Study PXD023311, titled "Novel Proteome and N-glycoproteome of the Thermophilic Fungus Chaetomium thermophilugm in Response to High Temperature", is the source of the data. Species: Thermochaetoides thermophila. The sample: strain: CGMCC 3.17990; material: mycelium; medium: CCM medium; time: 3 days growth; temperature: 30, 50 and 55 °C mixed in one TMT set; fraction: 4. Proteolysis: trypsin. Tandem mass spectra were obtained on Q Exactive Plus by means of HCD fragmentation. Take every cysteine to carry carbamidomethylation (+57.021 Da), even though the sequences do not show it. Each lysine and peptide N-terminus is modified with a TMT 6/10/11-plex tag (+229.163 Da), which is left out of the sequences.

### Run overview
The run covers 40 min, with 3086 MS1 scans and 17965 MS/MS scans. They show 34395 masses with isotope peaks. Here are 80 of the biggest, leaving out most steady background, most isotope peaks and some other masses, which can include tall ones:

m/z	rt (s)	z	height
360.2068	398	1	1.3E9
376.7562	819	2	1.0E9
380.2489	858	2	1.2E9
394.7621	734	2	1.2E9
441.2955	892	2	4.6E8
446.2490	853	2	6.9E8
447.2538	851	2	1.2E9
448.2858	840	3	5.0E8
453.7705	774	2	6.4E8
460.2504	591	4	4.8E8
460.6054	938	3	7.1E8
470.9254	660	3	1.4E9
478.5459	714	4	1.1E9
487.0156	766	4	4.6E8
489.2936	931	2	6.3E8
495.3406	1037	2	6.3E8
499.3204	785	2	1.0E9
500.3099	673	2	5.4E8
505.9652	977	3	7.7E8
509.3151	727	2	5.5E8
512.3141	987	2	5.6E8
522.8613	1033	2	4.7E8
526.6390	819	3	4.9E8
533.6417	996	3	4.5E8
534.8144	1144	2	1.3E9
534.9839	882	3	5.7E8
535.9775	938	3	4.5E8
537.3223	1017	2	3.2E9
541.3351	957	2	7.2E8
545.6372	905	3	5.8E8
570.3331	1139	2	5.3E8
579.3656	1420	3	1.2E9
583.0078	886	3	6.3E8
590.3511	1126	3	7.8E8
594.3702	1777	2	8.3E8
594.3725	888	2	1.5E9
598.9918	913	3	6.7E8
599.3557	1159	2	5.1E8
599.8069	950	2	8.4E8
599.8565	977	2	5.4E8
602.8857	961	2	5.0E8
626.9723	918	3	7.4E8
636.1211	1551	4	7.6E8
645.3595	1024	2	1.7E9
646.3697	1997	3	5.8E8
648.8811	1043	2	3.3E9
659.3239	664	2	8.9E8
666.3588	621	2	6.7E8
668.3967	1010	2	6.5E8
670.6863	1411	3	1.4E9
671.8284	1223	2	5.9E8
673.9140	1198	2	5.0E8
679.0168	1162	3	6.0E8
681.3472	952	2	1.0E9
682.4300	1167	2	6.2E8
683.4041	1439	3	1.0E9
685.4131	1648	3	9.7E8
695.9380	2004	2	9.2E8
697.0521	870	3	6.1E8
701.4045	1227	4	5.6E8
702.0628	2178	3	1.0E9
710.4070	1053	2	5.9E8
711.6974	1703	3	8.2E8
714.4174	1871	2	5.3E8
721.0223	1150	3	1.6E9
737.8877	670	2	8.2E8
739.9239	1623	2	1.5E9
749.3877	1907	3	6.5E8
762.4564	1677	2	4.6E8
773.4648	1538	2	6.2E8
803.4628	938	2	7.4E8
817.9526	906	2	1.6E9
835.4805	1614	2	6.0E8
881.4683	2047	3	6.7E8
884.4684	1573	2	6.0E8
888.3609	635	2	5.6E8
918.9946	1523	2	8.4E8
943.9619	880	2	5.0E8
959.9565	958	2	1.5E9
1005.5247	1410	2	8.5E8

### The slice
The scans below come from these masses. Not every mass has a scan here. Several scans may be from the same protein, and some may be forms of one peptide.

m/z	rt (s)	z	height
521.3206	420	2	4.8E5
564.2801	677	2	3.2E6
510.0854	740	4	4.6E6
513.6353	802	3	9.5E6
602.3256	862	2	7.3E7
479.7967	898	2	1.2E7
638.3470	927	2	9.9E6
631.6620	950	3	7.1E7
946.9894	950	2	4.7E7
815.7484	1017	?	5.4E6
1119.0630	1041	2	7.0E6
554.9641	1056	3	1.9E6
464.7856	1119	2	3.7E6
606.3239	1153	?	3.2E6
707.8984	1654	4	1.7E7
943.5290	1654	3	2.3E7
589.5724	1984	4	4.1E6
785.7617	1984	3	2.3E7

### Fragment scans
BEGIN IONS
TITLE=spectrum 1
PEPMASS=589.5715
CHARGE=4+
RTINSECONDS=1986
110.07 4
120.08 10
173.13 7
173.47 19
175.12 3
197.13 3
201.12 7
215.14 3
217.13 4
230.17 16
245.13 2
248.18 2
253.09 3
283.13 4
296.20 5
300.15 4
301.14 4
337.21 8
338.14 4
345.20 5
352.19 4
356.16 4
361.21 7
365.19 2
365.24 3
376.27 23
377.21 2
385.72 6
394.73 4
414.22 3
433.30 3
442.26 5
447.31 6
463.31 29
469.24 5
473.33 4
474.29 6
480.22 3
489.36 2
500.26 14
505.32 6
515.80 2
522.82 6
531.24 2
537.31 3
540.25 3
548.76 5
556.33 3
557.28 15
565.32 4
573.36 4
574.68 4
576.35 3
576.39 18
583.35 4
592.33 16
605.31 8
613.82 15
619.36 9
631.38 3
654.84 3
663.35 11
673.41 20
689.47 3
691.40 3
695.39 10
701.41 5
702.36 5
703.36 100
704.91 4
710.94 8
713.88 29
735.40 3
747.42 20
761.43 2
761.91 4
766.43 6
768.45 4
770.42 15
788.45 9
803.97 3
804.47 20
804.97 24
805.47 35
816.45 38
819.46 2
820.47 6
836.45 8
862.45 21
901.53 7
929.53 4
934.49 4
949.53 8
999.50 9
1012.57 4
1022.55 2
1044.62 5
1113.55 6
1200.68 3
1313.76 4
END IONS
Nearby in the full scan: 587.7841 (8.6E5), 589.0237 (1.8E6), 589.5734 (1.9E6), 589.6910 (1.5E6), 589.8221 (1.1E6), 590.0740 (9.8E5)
Fragment matches: y1+ = 376.27; y2+ = 505.32; y3+ = 619.36; y5+ = 747.42; y6+ = 862.45; y7+ = 999.50; y7++ = 500.26; y8+ = 1113.55; y8++ = 557.28; y9++ = 613.82; y10++ = 663.35; y11++ = 713.88; y12++ = 770.42; b1+ = 361.21; b2+ = 474.29; b4+ = 703.36; b5+ = 816.45; b6+ = 929.53; y8-NH3++ = 548.76; y9-NH3++ = 605.31; y10-NH3++ = 654.84; y12-NH3++ = 761.91; b7-H2O+ = 1012.57; a5+ = 788.45; int. TV-CO = 173.13; int. IT-H2O = 197.13; int. TV = 201.12; int. IT = 215.14; int. HD = 253.09; int. INH = 365.19; int. INHD = 480.22; imm(H) = 110.07; cleaved tag = 230.17
Peptide: MLNDIITVINHDGANEK, high
Source protein: MICOS complex subunit MIC60 (CTHT_0073820, G0SHY5, Chaetomium thermophilum)

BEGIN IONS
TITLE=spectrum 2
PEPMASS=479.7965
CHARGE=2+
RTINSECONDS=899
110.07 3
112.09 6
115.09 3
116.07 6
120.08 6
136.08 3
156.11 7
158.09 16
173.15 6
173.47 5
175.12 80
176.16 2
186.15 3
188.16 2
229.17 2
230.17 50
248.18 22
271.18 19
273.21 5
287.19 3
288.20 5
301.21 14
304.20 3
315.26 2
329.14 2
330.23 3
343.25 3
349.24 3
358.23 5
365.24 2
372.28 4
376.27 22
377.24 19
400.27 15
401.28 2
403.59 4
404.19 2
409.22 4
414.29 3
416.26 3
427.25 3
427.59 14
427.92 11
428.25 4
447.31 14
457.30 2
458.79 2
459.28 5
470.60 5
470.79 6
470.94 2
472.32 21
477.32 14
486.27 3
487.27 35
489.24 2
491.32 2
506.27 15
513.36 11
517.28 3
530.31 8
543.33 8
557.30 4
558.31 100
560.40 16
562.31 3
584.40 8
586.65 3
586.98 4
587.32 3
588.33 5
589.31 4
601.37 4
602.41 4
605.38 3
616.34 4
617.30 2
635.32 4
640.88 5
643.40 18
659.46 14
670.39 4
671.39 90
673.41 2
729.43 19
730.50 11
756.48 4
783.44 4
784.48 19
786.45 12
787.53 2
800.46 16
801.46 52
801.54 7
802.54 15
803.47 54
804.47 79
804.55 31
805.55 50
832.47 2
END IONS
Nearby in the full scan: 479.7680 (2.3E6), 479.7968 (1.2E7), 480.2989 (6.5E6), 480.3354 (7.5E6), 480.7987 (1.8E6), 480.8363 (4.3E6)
Fragment matches: y1+ = 175.12; y2+ = 288.20; y3+ = 401.28; y4+ = 472.32; y5+ = 601.37; b1+ = 287.19; b2+ = 358.23; b3+ = 487.27; b4+ = 558.31; b5+ = 671.39; b6+ = 784.48; y1-NH3+ = 158.09; y2-NH3+ = 271.18; a2+ = 330.23; a3+ = 459.28; a4+ = 530.31; a5+ = 643.40; a6+ = 756.48; precursor-H2O++ = 470.79; imm(R-NH3) = 112.09; cleaved tag = 230.17
Peptide: GAEAILR, fairly high
Source protein: Dihydroxyacetone kinase-like protein (CTHT_0061350, G0SFA4, Chaetomium thermophilum)

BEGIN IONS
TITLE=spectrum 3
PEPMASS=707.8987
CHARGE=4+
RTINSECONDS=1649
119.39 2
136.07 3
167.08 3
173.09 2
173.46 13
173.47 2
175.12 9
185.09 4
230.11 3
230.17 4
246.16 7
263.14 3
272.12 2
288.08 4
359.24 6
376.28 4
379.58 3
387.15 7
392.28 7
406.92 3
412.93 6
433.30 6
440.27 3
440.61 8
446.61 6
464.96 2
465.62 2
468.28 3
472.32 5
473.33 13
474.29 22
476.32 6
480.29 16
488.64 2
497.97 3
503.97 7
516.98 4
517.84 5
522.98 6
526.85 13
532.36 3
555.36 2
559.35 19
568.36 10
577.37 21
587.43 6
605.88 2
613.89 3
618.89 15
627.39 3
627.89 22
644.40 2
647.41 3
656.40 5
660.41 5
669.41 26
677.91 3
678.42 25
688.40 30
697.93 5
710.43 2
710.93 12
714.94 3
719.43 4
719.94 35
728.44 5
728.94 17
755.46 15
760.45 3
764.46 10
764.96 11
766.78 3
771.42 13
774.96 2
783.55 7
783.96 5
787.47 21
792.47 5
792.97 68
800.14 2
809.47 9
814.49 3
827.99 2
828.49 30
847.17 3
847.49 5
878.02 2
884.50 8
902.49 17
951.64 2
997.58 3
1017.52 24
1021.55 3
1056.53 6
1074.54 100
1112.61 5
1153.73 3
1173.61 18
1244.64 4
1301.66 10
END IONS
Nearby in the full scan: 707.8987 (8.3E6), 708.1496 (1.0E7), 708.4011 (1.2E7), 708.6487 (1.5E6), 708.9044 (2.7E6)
Fragment matches: y1+ = 175.12; y2+ = 246.16; y3+ = 359.24; y4+ = 472.32; y5+ = 559.35; y6+ = 688.40; y7+ = 787.47; y8+ = 902.49; y9+ = 1017.52; y10+ = 1074.54; y11+ = 1173.61; y12+ = 1244.64; y13+ = 1301.66; b1+ = 587.43; b3+ = 783.55; b3++ = 392.28; b5+ = 951.64; b5++ = 476.32; b6++ = 526.85; b7+ = 1153.73; b7++ = 577.37; b8++ = 627.89; b9++ = 678.42; b10++ = 728.94; b11++ = 764.46; b12++ = 792.97; b13++ = 828.49; b14++ = 878.02; b17++ = 1021.55; y10-H2O+ = 1056.53; b6-H2O++ = 517.84; b7-H2O++ = 568.36; b8-H2O++ = 618.89; b9-H2O++ = 669.41; b10-H2O++ = 719.94; b11-H2O++ = 755.46; b12-H2O++ = 783.96; int. AT = 173.09; int. TAG = 230.11; int. VGD = 272.12; int. GDD = 288.08; int. VGDD = 387.15; cleaved tag = 230.17; b11++ isotope = 764.96
Peptide: KPVPATTTTTAGAVGDDVESILAR, high
Source protein: MICOS complex subunit MIC60 (CTHT_0073820, G0SHY5, Chaetomium thermophilum)

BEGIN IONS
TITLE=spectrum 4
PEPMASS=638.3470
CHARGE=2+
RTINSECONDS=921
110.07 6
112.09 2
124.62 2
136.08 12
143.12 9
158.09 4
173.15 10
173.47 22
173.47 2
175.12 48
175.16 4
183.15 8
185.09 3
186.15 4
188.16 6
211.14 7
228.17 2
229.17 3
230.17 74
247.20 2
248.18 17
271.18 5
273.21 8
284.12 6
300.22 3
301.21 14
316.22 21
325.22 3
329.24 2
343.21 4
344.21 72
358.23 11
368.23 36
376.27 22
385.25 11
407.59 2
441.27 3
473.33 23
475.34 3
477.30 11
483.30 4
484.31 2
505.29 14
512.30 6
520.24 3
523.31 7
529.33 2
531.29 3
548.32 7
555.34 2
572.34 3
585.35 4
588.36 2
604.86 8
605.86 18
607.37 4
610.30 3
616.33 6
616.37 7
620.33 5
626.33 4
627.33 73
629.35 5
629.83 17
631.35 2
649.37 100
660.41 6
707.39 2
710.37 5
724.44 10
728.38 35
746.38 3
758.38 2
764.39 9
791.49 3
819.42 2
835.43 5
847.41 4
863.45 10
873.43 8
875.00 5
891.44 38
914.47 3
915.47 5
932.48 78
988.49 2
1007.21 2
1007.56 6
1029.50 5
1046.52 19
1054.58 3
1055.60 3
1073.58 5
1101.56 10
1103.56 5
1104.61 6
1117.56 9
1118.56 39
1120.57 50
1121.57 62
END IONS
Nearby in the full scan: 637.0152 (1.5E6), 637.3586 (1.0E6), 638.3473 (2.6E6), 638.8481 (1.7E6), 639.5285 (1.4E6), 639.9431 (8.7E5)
Fragment matches: y1+ = 175.12; y3+ = 385.25; y4+ = 548.32; y5+ = 649.37; y6+ = 764.39; y7+ = 835.43; y8+ = 932.48; b1+ = 344.21; b2+ = 441.27; b3+ = 512.30; b4+ = 627.33; b5+ = 728.38; b6+ = 891.44; b7+ = 988.49; y1-NH3+ = 158.09; y2-NH3+ = 271.18; y3-NH3+ = 368.23; y4-NH3+ = 531.29; y5-H2O+ = 631.35; y6-H2O+ = 746.38; y8-H2O+ = 914.47; b4-NH3+ = 610.30; b5-H2O+ = 710.37; b6-H2O+ = 873.43; a1+ = 316.22; a3+ = 484.31; a6+ = 863.45; precursor-NH3++ = 629.83; int. PL-CO = 183.15; int. PL = 211.14; int. PAD = 284.12; imm(R-NH3) = 112.09; imm(Y) = 136.08; cleaved tag = 230.17
Peptide: NPADTYPLR, high
Source protein: Ribosome recycling factor domain-containing protein (CTHT_0057350, G0SCI5, Chaetomium thermophilum)

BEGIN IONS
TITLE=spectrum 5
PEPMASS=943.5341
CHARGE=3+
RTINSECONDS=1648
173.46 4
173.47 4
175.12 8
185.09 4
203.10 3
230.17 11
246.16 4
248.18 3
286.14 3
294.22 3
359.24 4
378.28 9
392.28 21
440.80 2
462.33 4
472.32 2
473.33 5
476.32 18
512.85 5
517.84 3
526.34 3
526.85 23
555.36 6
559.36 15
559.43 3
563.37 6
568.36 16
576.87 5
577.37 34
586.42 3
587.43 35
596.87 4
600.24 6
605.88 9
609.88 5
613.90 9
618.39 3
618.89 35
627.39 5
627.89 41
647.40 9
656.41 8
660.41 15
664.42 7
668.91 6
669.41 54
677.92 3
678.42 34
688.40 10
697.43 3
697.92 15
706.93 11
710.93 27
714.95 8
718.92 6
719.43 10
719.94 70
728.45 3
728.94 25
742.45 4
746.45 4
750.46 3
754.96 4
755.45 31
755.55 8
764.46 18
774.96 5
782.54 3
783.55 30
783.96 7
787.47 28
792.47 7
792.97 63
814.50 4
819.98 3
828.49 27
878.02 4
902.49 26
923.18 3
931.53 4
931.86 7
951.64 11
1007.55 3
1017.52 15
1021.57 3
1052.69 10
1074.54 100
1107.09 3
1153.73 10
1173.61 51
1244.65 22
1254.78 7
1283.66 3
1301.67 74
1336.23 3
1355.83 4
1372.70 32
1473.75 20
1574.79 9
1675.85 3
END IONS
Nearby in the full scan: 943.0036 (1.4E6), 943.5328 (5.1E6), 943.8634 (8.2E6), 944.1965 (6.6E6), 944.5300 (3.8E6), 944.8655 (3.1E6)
Same neutral mass as scan 3, in a different charge state and at about the same time. Shared peaks include that scan's y6+, y7+, y8+, y9+, y10+, y11+, y12+ and y13+.
Fragment matches: y1+ = 175.12; y2+ = 246.16; y3+ = 359.24; y4+ = 472.32; y5+ = 559.36; y6+ = 688.40; y7+ = 787.47; y8+ = 902.49; y9+ = 1017.52; y10+ = 1074.54; y11+ = 1173.61; y12+ = 1244.65; y13+ = 1301.67; y14+ = 1372.70; y15+ = 1473.75; y16+ = 1574.79; y17+ = 1675.85; b1+ = 587.43; b1++ = 294.22; b3+ = 783.55; b3++ = 392.28; b4++ = 440.80; b5+ = 951.64; b5++ = 476.32; b6+ = 1052.69; b6++ = 526.85; b7+ = 1153.73; b7++ = 577.37; b8+ = 1254.78; b8++ = 627.89; b9+ = 1355.83; b9++ = 678.42; b10++ = 728.94; b11++ = 764.46; b12++ = 792.97; b13++ = 828.49; b14++ = 878.02; b17++ = 1021.57; y13-H2O+ = 1283.66; b6-H2O++ = 517.84; b7-H2O++ = 568.36; b8-H2O++ = 618.89; b9-H2O++ = 669.41; b10-H2O++ = 719.94; b11-H2O++ = 755.45; b12-H2O++ = 783.96; a1+ = 559.43; a3+ = 755.55; int. TT-H2O = 185.09; int. TT = 203.10; cleaved tag = 230.17
Peptide: KPVPATTTTTAGAVGDDVESILAR, fairly high
Source protein: MICOS complex subunit MIC60 (CTHT_0073820, G0SHY5, Chaetomium thermophilum)

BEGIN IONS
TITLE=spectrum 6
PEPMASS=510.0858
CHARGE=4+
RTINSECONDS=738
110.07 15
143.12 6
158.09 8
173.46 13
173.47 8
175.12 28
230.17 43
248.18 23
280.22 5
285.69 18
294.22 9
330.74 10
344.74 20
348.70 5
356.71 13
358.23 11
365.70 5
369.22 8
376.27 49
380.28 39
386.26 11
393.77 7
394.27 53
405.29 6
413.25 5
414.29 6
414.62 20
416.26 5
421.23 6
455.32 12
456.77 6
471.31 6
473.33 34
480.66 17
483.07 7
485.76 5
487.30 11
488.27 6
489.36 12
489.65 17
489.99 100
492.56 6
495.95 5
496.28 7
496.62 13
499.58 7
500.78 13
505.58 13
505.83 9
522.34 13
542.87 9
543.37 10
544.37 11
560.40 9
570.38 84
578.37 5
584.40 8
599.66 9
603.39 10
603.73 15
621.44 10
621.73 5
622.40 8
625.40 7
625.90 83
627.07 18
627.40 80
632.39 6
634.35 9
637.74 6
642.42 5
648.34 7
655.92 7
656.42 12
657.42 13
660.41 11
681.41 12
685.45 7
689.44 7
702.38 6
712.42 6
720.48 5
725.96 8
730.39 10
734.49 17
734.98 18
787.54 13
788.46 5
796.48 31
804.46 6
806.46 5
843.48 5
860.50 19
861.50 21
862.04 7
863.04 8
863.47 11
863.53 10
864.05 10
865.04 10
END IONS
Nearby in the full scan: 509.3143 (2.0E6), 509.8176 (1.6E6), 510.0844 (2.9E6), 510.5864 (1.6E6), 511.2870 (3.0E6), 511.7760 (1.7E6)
Fragment matches: y1+ = 376.27; y2+ = 473.33; y3+ = 570.38; y3++ = 285.69; y5+ = 796.48; y7++ = 625.90; y9++ = 725.96; b1++ = 294.22; b2++ = 344.74; b3+ = 787.54; b3++ = 394.27; b5++ = 621.44; b5+++ = 414.62; b7+++ = 489.99; b8+++ = 522.34; y2-H2O+ = 455.32; y4-H2O+ = 681.41; precursor-H2O++++ = 505.58; precursor-NH3++++ = 505.83; cleaved tag = 230.17
Peptide: KTVPKPEPPK, high
Source protein: MICOS complex subunit MIC60 (CTHT_0073820, G0SHY5, Chaetomium thermophilum)

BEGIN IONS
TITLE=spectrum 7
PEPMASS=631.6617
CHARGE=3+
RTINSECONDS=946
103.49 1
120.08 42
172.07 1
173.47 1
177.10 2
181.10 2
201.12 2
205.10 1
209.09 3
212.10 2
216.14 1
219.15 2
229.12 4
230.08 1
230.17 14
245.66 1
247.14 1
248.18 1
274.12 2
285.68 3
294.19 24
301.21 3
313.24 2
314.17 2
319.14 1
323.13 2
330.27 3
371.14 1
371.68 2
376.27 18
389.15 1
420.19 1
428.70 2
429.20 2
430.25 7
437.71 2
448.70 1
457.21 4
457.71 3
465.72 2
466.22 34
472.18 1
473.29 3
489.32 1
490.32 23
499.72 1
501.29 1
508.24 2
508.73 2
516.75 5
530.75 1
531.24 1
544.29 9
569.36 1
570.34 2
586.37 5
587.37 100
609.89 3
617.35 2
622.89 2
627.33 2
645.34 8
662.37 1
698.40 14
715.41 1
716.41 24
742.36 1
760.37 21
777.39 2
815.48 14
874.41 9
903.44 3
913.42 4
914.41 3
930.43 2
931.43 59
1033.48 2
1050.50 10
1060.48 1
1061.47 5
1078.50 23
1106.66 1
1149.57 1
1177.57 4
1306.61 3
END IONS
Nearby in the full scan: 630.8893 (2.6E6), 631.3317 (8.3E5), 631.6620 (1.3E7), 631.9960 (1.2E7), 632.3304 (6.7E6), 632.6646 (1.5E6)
Fragment matches: y1+ = 376.27; y2+ = 490.32; y2++ = 245.66; y3+ = 587.37; y3++ = 294.19; y4+ = 716.41; y5+ = 815.48; b1+ = 301.21; b2+ = 430.25; b3+ = 544.29; b4+ = 645.34; b5+ = 760.37; b6+ = 874.41; b7+ = 931.43; b8+ = 1078.50; b9+ = 1177.57; b10+ = 1306.61; y2-NH3+ = 473.29; y3-H2O+ = 569.36; y3-NH3+ = 570.34; y3-NH3++ = 285.68; y4-H2O+ = 698.40; y7-H2O++ = 501.29; b4-H2O+ = 627.33; b5-H2O+ = 742.36; b7-H2O+ = 913.42; b7-NH3+ = 914.41; b8-H2O+ = 1060.48; b8-NH3+ = 1061.47; a4+ = 617.35; a7+ = 903.44; a8+ = 1050.50; a9+ = 1149.57; int. NG = 172.07; int. GF-CO = 177.10; int. VE-CO = 201.12; int. GF = 205.10; int. PN = 212.10; int. FV-CO = 219.15; int. VE = 229.12; int. DN = 230.08; int. FV = 247.14; int. NGF = 319.14; imm(F) = 120.08; cleaved tag = 230.17
Peptide: AENTDNGFVEPNK, high
Source protein: lytic cellulose monooxygenase (C4-dehydrogenating) (CTHT_0025030, G0S5P8, Chaetomium thermophilum)

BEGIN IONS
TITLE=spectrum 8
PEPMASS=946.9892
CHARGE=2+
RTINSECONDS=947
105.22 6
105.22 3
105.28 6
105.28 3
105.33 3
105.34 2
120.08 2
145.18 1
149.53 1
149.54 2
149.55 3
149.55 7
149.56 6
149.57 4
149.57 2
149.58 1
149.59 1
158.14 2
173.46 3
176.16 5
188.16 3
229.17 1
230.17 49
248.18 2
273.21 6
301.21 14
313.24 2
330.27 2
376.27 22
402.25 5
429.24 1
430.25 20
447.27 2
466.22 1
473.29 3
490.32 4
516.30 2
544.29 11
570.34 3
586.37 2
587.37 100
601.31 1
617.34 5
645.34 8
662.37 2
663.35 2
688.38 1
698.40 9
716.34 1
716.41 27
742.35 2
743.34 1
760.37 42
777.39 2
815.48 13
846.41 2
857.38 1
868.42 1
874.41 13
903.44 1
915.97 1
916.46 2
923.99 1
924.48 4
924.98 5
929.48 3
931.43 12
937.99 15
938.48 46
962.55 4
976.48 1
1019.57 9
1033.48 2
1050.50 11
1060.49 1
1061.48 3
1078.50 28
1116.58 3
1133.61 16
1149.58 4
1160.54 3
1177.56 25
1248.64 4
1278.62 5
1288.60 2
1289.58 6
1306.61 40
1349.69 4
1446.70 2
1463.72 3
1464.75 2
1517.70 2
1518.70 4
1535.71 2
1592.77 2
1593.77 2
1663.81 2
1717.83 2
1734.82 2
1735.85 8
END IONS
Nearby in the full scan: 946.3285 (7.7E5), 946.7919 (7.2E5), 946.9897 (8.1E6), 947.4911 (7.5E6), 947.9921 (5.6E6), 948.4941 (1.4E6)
The same neutral mass as scan 7, at another charge and at about the same time. Shared peaks include scan 7's b8+, b9+, b10+, y1+, y2+, y3+, y4+ and y5+.
Fragment matches: y1+ = 376.27; y2+ = 490.32; y3+ = 587.37; y4+ = 716.41; y5+ = 815.48; y6+ = 962.55; y7+ = 1019.57; y8+ = 1133.61; y9+ = 1248.64; y10+ = 1349.69; y11+ = 1463.72; y12+ = 1592.77; b1+ = 301.21; b2+ = 430.25; b3+ = 544.29; b4+ = 645.34; b5+ = 760.37; b6+ = 874.41; b7+ = 931.43; b8+ = 1078.50; b9+ = 1177.56; b10+ = 1306.61; b12+ = 1517.70; y2-NH3+ = 473.29; y3-NH3+ = 570.34; y4-H2O+ = 698.40; y8-NH3+ = 1116.58; y11-NH3+ = 1446.70; b5-H2O+ = 742.35; b5-NH3+ = 743.34; b6-NH3+ = 857.38; b8-H2O+ = 1060.49; b8-NH3+ = 1061.48; b9-NH3+ = 1160.54; b10-H2O+ = 1288.60; b10-NH3+ = 1289.58; a1+ = 273.21; a2+ = 402.25; a3+ = 516.30; a4+ = 617.34; a6+ = 846.41; a7+ = 903.44; a8+ = 1050.50; a10+ = 1278.62; precursor-H2O++ = 937.99; precursor-NH3++ = 938.48; imm(F) = 120.08; cleaved tag = 230.17; b12+ isotope = 1518.70; y12+ isotope = 1593.77
Peptide: AENTDNGFVEPNK, high
Source protein: lytic cellulose monooxygenase (C4-dehydrogenating) (CTHT_0025030, G0S5P8, Chaetomium thermophilum)

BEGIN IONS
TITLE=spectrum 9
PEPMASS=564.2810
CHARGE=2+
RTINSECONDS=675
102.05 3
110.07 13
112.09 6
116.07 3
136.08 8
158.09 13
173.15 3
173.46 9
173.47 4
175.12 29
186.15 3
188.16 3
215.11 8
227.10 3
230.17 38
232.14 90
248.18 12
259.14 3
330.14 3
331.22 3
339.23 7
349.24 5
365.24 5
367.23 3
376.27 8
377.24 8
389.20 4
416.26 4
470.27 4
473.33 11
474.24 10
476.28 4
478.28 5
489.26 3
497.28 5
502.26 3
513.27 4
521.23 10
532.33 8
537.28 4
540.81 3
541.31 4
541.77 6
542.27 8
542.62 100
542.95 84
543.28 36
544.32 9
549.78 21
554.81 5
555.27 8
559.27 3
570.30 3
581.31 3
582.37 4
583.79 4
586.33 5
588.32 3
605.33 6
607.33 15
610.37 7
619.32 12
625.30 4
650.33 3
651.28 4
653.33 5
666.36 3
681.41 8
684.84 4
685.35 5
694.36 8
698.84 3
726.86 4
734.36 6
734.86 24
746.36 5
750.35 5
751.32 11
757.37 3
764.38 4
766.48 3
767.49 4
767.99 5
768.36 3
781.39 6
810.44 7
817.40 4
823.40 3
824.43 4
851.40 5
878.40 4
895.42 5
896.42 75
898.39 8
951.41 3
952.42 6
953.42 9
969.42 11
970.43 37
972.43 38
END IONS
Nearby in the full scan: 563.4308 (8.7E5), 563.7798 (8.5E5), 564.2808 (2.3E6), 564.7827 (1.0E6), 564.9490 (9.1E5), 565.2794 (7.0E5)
Fragment matches: y1+ = 175.12; y2+ = 232.14; y5+ = 521.23; y7+ = 751.32; b1+ = 377.24; b2+ = 478.28; b3+ = 607.33; b4+ = 694.36; b5+ = 781.39; b6+ = 896.42; y1-NH3+ = 158.09; y2-NH3+ = 215.11; y3-NH3+ = 330.14; b6-H2O+ = 878.40; a1+ = 349.24; precursor-H2O++ = 555.27; imm(E) = 102.05; imm(R-NH3) = 112.09; cleaved tag = 230.17
Peptide: FTESSDGR, high
Source protein: Putative rho guanyl-nucleotide exchange factor (CTHT_0036870, G0S7M6, Chaetomium thermophilum)

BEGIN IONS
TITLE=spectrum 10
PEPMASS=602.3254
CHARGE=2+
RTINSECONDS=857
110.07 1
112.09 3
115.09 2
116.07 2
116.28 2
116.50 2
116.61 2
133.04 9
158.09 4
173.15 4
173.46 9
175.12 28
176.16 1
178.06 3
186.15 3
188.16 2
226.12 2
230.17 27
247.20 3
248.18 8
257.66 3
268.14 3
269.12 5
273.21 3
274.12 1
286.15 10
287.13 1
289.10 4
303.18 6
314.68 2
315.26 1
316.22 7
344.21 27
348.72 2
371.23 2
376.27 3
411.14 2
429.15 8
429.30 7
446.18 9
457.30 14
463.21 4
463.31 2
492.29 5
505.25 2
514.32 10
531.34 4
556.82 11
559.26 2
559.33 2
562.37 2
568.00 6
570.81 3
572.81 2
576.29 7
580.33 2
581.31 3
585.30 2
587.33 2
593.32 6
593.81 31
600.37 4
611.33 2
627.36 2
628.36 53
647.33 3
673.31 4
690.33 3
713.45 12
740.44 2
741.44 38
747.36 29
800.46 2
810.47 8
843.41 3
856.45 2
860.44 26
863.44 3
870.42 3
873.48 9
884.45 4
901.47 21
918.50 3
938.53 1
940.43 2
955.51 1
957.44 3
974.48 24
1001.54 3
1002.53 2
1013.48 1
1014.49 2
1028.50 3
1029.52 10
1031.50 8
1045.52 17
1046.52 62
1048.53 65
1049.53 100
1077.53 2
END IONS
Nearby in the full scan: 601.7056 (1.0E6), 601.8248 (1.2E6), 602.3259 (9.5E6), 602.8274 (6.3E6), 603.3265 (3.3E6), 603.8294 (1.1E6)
Fragment matches: y1+ = 175.12; y2+ = 303.18; y3+ = 463.21; y4+ = 576.29; y5+ = 690.33; y6+ = 747.36; y7+ = 860.44; b1+ = 344.21; b2+ = 457.30; b3+ = 514.32; b4+ = 628.36; b5+ = 741.44; b6+ = 901.47; b7+ = 1029.52; y1-NH3+ = 158.09; y2-NH3+ = 286.15; y3-NH3+ = 446.18; y4-NH3+ = 559.26; y5-NH3+ = 673.31; y7-NH3+ = 843.41; b4-NH3+ = 611.33; b6-NH3+ = 884.45; a1+ = 316.22; a2+ = 429.30; a4+ = 600.37; a5+ = 713.45; a6+ = 873.48; a7+ = 1001.54; precursor-H2O++ = 593.32; precursor-NH3++ = 593.81; int. LC = 274.12; int. CQ = 289.10; imm(R-NH3) = 112.09; imm(C(cam)) = 133.04; cleaved tag = 230.17
Peptide: NLGNLCQR, high
Source protein: methionine--tRNA ligase (CTHT_0026690, G0S6M0, Chaetomium thermophilum)

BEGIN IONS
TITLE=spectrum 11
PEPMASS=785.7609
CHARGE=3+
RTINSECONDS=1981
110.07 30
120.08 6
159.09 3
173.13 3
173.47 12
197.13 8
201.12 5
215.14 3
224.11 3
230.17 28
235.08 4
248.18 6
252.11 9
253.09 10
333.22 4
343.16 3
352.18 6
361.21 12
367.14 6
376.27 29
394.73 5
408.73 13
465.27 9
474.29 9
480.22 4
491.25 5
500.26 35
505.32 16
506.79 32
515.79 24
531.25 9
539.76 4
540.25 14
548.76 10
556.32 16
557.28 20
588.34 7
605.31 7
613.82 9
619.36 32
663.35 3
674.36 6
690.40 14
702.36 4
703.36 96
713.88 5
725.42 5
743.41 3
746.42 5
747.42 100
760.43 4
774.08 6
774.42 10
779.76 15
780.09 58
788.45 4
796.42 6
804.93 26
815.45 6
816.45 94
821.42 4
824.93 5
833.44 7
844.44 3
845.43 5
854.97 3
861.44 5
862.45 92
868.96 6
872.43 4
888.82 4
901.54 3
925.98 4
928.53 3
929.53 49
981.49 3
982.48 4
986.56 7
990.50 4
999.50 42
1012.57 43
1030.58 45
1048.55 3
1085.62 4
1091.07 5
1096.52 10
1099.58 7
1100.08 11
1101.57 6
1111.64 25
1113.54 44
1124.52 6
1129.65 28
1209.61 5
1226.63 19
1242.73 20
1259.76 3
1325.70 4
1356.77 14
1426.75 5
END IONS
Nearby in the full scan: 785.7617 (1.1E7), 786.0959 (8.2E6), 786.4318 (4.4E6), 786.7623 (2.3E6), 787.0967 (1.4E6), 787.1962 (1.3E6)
Same neutral mass as scan 1, in a different charge state and at about the same time. Shared peaks include that scan's y6+, y7+, y7++, y8+, y8++, y9++, y10++ and y11++.
Fragment matches: y1+ = 376.27; y2+ = 505.32; y3+ = 619.36; y4+ = 690.40; y5+ = 747.42; y6+ = 862.45; y7+ = 999.50; y7++ = 500.26; y8+ = 1113.54; y8++ = 557.28; y9+ = 1226.63; y9++ = 613.82; y10+ = 1325.70; y10++ = 663.35; y11+ = 1426.75; y11++ = 713.88; b1+ = 361.21; b2+ = 474.29; b3+ = 588.34; b4+ = 703.36; b5+ = 816.45; b6+ = 929.53; b7+ = 1030.58; b8+ = 1129.65; b9+ = 1242.73; b10+ = 1356.77; b12++ = 804.93; b13++ = 833.44; b14++ = 868.96; b15++ = 925.98; b16++ = 990.50; y6-NH3+ = 845.43; y7-H2O+ = 981.49; y7-NH3+ = 982.48; y7-H2O++ = 491.25; y8-NH3+ = 1096.52; y8-NH3++ = 548.76; y9-NH3+ = 1209.61; y9-NH3++ = 605.31; b7-H2O+ = 1012.57; b8-H2O+ = 1111.64; b12-NH3++ = 796.42; b13-NH3++ = 824.93; a1+ = 333.22; a5+ = 788.45; a6+ = 901.54; precursor-H2O+++ = 779.76; precursor-NH3+++ = 780.09; int. TV-CO = 173.13; int. IT-H2O = 197.13; int. TV = 201.12; int. IT = 215.14; int. NH-CO = 224.11; int. NH = 252.11; int. HD = 253.09; int. LND = 343.16; int. NHD = 367.14; int. INHD = 480.22; imm(H) = 110.07; cleaved tag = 230.17
Peptide: MLNDIITVINHDGANEK, high
Source protein: MICOS complex subunit MIC60 (CTHT_0073820, G0SHY5, Chaetomium thermophilum)

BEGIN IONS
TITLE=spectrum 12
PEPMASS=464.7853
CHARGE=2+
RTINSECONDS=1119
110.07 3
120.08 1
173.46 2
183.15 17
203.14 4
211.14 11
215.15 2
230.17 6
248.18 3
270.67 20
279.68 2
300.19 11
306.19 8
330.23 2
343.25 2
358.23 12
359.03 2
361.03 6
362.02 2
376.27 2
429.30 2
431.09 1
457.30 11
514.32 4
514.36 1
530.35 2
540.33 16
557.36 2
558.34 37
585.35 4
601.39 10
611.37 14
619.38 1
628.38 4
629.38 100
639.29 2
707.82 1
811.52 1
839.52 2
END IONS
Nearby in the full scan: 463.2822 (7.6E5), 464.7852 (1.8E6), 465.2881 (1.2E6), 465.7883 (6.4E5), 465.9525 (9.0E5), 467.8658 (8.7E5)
Fragment matches: y2+ = 203.14; y3+ = 300.19; b1+ = 358.23; b2+ = 457.30; b3+ = 558.34; b4+ = 629.38; b6+ = 839.52; b3-H2O+ = 540.33; b4-H2O+ = 611.37; a1+ = 330.23; a2+ = 429.30; a3+ = 530.35; a4+ = 601.39; a6+ = 811.52; int. PL-CO = 183.15; int. PL = 211.14; cleaved tag = 230.17
Peptide: QVTAPLA, high
Source protein: Vacuolar protein sorting-associated protein 26-like protein (CTHT_0009750, G0S0E6, Chaetomium thermophilum)

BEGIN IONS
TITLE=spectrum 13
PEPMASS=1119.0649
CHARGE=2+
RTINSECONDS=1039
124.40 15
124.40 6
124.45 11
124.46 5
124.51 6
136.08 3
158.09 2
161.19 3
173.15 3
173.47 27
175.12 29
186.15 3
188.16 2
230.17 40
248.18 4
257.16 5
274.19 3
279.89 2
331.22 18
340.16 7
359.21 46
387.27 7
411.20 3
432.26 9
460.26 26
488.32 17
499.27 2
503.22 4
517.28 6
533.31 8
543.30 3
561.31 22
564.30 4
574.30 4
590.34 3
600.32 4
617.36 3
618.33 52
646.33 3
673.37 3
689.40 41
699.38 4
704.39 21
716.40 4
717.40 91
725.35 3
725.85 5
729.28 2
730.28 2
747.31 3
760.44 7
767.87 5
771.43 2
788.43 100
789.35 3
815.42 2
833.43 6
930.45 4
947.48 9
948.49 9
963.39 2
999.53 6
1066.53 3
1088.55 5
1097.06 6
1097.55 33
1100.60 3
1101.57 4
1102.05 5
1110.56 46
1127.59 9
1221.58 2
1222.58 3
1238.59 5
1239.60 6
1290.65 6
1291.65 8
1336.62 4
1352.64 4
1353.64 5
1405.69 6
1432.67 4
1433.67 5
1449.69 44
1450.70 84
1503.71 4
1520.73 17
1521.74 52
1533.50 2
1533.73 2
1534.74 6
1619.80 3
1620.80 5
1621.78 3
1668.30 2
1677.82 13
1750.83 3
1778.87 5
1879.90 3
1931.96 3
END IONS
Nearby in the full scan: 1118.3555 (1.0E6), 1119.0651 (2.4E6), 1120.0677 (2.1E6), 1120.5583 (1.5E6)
Fragment matches: y1+ = 175.12; y2+ = 274.19; y3+ = 387.27; y4+ = 488.32; y5+ = 617.36; y6+ = 704.39; y7+ = 833.43; y8+ = 947.48; y10+ = 1238.59; y11+ = 1352.64; y12+ = 1449.69; y12++ = 725.35; y13+ = 1520.73; y14+ = 1619.80; b1+ = 359.21; b2+ = 460.26; b3+ = 561.31; b4+ = 618.33; b5+ = 717.40; b6+ = 788.43; b8+ = 999.53; b9+ = 1127.59; b10+ = 1290.65; b12+ = 1533.73; y1-NH3+ = 158.09; y2-NH3+ = 257.16; y7-H2O+ = 815.42; y8-NH3+ = 930.45; y10-NH3+ = 1221.58; y12-NH3+ = 1432.67; y13-NH3+ = 1503.71; b3-H2O+ = 543.30; b4-H2O+ = 600.32; b5-H2O+ = 699.38; a1+ = 331.22; a2+ = 432.26; a3+ = 533.31; a5+ = 689.40; a6+ = 760.44; int. PNQ = 340.16; int. APNQ = 411.20; int. PNQY = 503.22; imm(Y) = 136.08; cleaved tag = 230.17; y8+ isotope = 948.49; y10-NH3+ isotope = 1222.58; y10+ isotope = 1239.60; b10+ isotope = 1291.65; y11+ isotope = 1353.64; y12-NH3+ isotope = 1433.67; y14+ isotope = 1620.80
Peptide: ETTGVAPNQYNESETLVR, high
Source protein: Vacuolar protein sorting-associated protein 26-like protein (CTHT_0009750, G0S0E6, Chaetomium thermophilum)

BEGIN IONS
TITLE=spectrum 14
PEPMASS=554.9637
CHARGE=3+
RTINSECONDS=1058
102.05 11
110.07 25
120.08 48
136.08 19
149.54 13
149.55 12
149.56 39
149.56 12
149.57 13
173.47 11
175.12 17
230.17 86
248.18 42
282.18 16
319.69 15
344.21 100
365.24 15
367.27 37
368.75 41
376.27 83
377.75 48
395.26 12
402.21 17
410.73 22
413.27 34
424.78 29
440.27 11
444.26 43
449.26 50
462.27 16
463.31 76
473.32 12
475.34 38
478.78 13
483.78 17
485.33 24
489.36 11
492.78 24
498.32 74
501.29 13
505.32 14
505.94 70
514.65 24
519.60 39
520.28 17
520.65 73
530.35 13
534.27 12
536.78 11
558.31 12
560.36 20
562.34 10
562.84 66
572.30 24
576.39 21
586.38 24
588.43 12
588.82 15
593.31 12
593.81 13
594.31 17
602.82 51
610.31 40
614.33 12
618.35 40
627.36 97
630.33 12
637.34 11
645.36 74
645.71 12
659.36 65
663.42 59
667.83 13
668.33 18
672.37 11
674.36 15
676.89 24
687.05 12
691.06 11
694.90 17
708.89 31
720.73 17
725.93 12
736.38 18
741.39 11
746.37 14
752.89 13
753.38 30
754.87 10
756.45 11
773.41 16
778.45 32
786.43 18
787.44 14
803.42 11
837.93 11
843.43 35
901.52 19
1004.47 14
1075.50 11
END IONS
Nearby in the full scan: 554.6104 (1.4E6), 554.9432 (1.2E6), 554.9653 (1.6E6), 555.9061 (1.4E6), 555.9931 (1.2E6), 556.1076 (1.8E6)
Fragment matches: y4+ = 520.28; y6+ = 746.37; y7+ = 843.43; y10++ = 610.31; y11++ = 667.83; b2+ = 444.26; b3+ = 501.29; b5++ = 410.73; b8++ = 572.30; b5-NH3+ = 803.42; b5-NH3++ = 402.21; imm(E) = 102.05; imm(F) = 120.08; imm(Y) = 136.08; cleaved tag = 230.17; y11++ isotope = 668.33
Peptide: VN[Deamidated]GYRPPEPTRF, medium
Source protein: BHLH domain-containing protein (CTHT_0009000, G0S073, Chaetomium thermophilum), if the peptide is right

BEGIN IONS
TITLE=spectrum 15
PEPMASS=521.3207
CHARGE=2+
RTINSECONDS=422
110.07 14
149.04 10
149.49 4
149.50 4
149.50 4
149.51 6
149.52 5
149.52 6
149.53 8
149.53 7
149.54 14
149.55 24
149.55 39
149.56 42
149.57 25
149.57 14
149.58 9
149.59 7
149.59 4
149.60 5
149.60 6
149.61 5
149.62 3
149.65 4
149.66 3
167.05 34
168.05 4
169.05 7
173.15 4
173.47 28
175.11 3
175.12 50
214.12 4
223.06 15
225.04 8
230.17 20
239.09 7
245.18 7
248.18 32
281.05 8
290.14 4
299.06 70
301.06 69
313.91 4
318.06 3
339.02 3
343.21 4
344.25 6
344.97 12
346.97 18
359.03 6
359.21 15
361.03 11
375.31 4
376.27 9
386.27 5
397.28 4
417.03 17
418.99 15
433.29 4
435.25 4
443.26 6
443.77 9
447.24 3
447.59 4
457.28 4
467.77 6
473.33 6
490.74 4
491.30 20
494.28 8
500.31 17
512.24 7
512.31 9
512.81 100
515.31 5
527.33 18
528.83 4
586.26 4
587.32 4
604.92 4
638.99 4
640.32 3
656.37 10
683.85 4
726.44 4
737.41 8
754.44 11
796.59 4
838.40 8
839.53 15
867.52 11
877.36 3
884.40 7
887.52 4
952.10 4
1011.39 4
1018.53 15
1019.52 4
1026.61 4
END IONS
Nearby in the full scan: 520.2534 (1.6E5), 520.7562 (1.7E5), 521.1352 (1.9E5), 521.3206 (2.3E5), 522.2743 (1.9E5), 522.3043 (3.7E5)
Fragment matches: none made
Peptide: unassigned

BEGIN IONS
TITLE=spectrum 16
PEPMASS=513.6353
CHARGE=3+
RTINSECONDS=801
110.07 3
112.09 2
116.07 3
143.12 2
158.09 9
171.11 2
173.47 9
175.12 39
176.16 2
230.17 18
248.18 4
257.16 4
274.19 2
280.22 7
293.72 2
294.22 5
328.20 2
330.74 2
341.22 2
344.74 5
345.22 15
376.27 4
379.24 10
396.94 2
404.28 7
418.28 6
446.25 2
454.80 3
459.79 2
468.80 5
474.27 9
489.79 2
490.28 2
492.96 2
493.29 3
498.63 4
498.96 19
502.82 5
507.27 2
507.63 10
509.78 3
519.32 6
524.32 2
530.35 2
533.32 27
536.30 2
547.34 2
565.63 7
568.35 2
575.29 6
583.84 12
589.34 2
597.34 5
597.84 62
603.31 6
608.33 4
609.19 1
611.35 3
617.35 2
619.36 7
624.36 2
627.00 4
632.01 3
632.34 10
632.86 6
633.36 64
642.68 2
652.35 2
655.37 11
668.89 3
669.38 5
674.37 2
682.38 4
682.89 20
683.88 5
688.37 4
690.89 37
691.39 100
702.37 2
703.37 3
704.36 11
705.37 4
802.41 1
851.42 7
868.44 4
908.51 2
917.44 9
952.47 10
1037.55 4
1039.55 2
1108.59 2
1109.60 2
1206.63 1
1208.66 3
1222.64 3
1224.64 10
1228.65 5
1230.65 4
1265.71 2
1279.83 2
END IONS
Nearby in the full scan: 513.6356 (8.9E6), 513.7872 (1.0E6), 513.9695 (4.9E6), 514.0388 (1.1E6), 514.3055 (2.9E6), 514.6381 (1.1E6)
Fragment matches: y1+ = 175.12; y2+ = 274.19; y3+ = 345.22; y4+ = 474.27; y5+ = 603.31; y6+ = 704.36; y7+ = 851.42; y8+ = 952.47; b1++ = 294.22; b2++ = 344.74; b3++ = 418.28; b4++ = 468.80; b5++ = 533.32; b6++ = 597.84; b7+ = 1265.71; b7++ = 633.36; b8++ = 682.89; y1-NH3+ = 158.09; y2-NH3+ = 257.16; y3-NH3+ = 328.20; b4-H2O++ = 459.79; b5-H2O++ = 524.32; b7-H2O++ = 624.36; b8-NH3++ = 674.37; precursor-H2O+++ = 507.63; int. AV-CO = 143.12; int. AV = 171.11; imm(R-NH3) = 112.09; cleaved tag = 230.17
Peptide: KTFTEEAVR, high
Source protein: Protein kinase domain-containing protein (CTHT_0041300, G0SA79, Chaetomium thermophilum)

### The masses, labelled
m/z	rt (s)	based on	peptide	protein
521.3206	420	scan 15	unknown	-
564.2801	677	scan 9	FTESSDGR	Putative rho guanyl-nucleotide exchange factor (G0S7M6)
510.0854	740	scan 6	KTVPKPEPPK	MICOS complex subunit MIC60 (G0SHY5)
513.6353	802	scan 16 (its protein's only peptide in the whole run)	KTFTEEAVR	Protein kinase domain-containing protein (G0SA79) (rests on one peptide)
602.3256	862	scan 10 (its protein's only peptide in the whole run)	NLGNLCQR	methionine--tRNA ligase (G0S6M0) (rests on one peptide)
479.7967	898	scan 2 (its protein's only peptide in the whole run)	GAEAILR	Dihydroxyacetone kinase-like protein (G0SFA4) (rests on one peptide)
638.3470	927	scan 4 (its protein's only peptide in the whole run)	NPADTYPLR	Ribosome recycling factor domain-containing protein (G0SCI5) (rests on one peptide)
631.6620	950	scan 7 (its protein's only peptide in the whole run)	AENTDNGFVEPNK	lytic cellulose monooxygenase (C4-dehydrogenating) (G0S5P8) (rests on one peptide)
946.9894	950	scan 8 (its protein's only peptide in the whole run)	AENTDNGFVEPNK	lytic cellulose monooxygenase (C4-dehydrogenating) (G0S5P8) (rests on one peptide)
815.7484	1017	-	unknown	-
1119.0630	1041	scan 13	ETTGVAPNQYNESETLVR	Vacuolar protein sorting-associated protein 26-like protein (G0S0E6)
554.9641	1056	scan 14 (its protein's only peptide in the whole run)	VN[Deamidated]GYRPPEPTRF (uncertain)	BHLH domain-containing protein (G0S073), if the peptide is right (rests on one peptide)
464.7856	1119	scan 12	QVTAPLA	Vacuolar protein sorting-associated protein 26-like protein (G0S0E6)
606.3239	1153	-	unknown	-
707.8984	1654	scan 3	KPVPATTTTTAGAVGDDVESILAR	MICOS complex subunit MIC60 (G0SHY5)
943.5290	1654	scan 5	KPVPATTTTTAGAVGDDVESILAR	MICOS complex subunit MIC60 (G0SHY5)
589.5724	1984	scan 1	MLNDIITVINHDGANEK	MICOS complex subunit MIC60 (G0SHY5)
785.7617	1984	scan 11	MLNDIITVINHDGANEK	MICOS complex subunit MIC60 (G0SHY5)

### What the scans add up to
- Scans 1, 3, 5, 6 and 11: 3 peptides of MICOS complex subunit MIC60 (CTHT_0073820, G0SHY5, Chaetomium thermophilum). These scans cover residues 257-266, 333-349 and 608-631 of its 693 residues.
- Scans 12 and 13: 2 peptides of Vacuolar protein sorting-associated protein 26-like protein (CTHT_0009750, G0S0E6, Chaetomium thermophilum). These scans cover residues 211-228 and 310-316 of its 316 residues.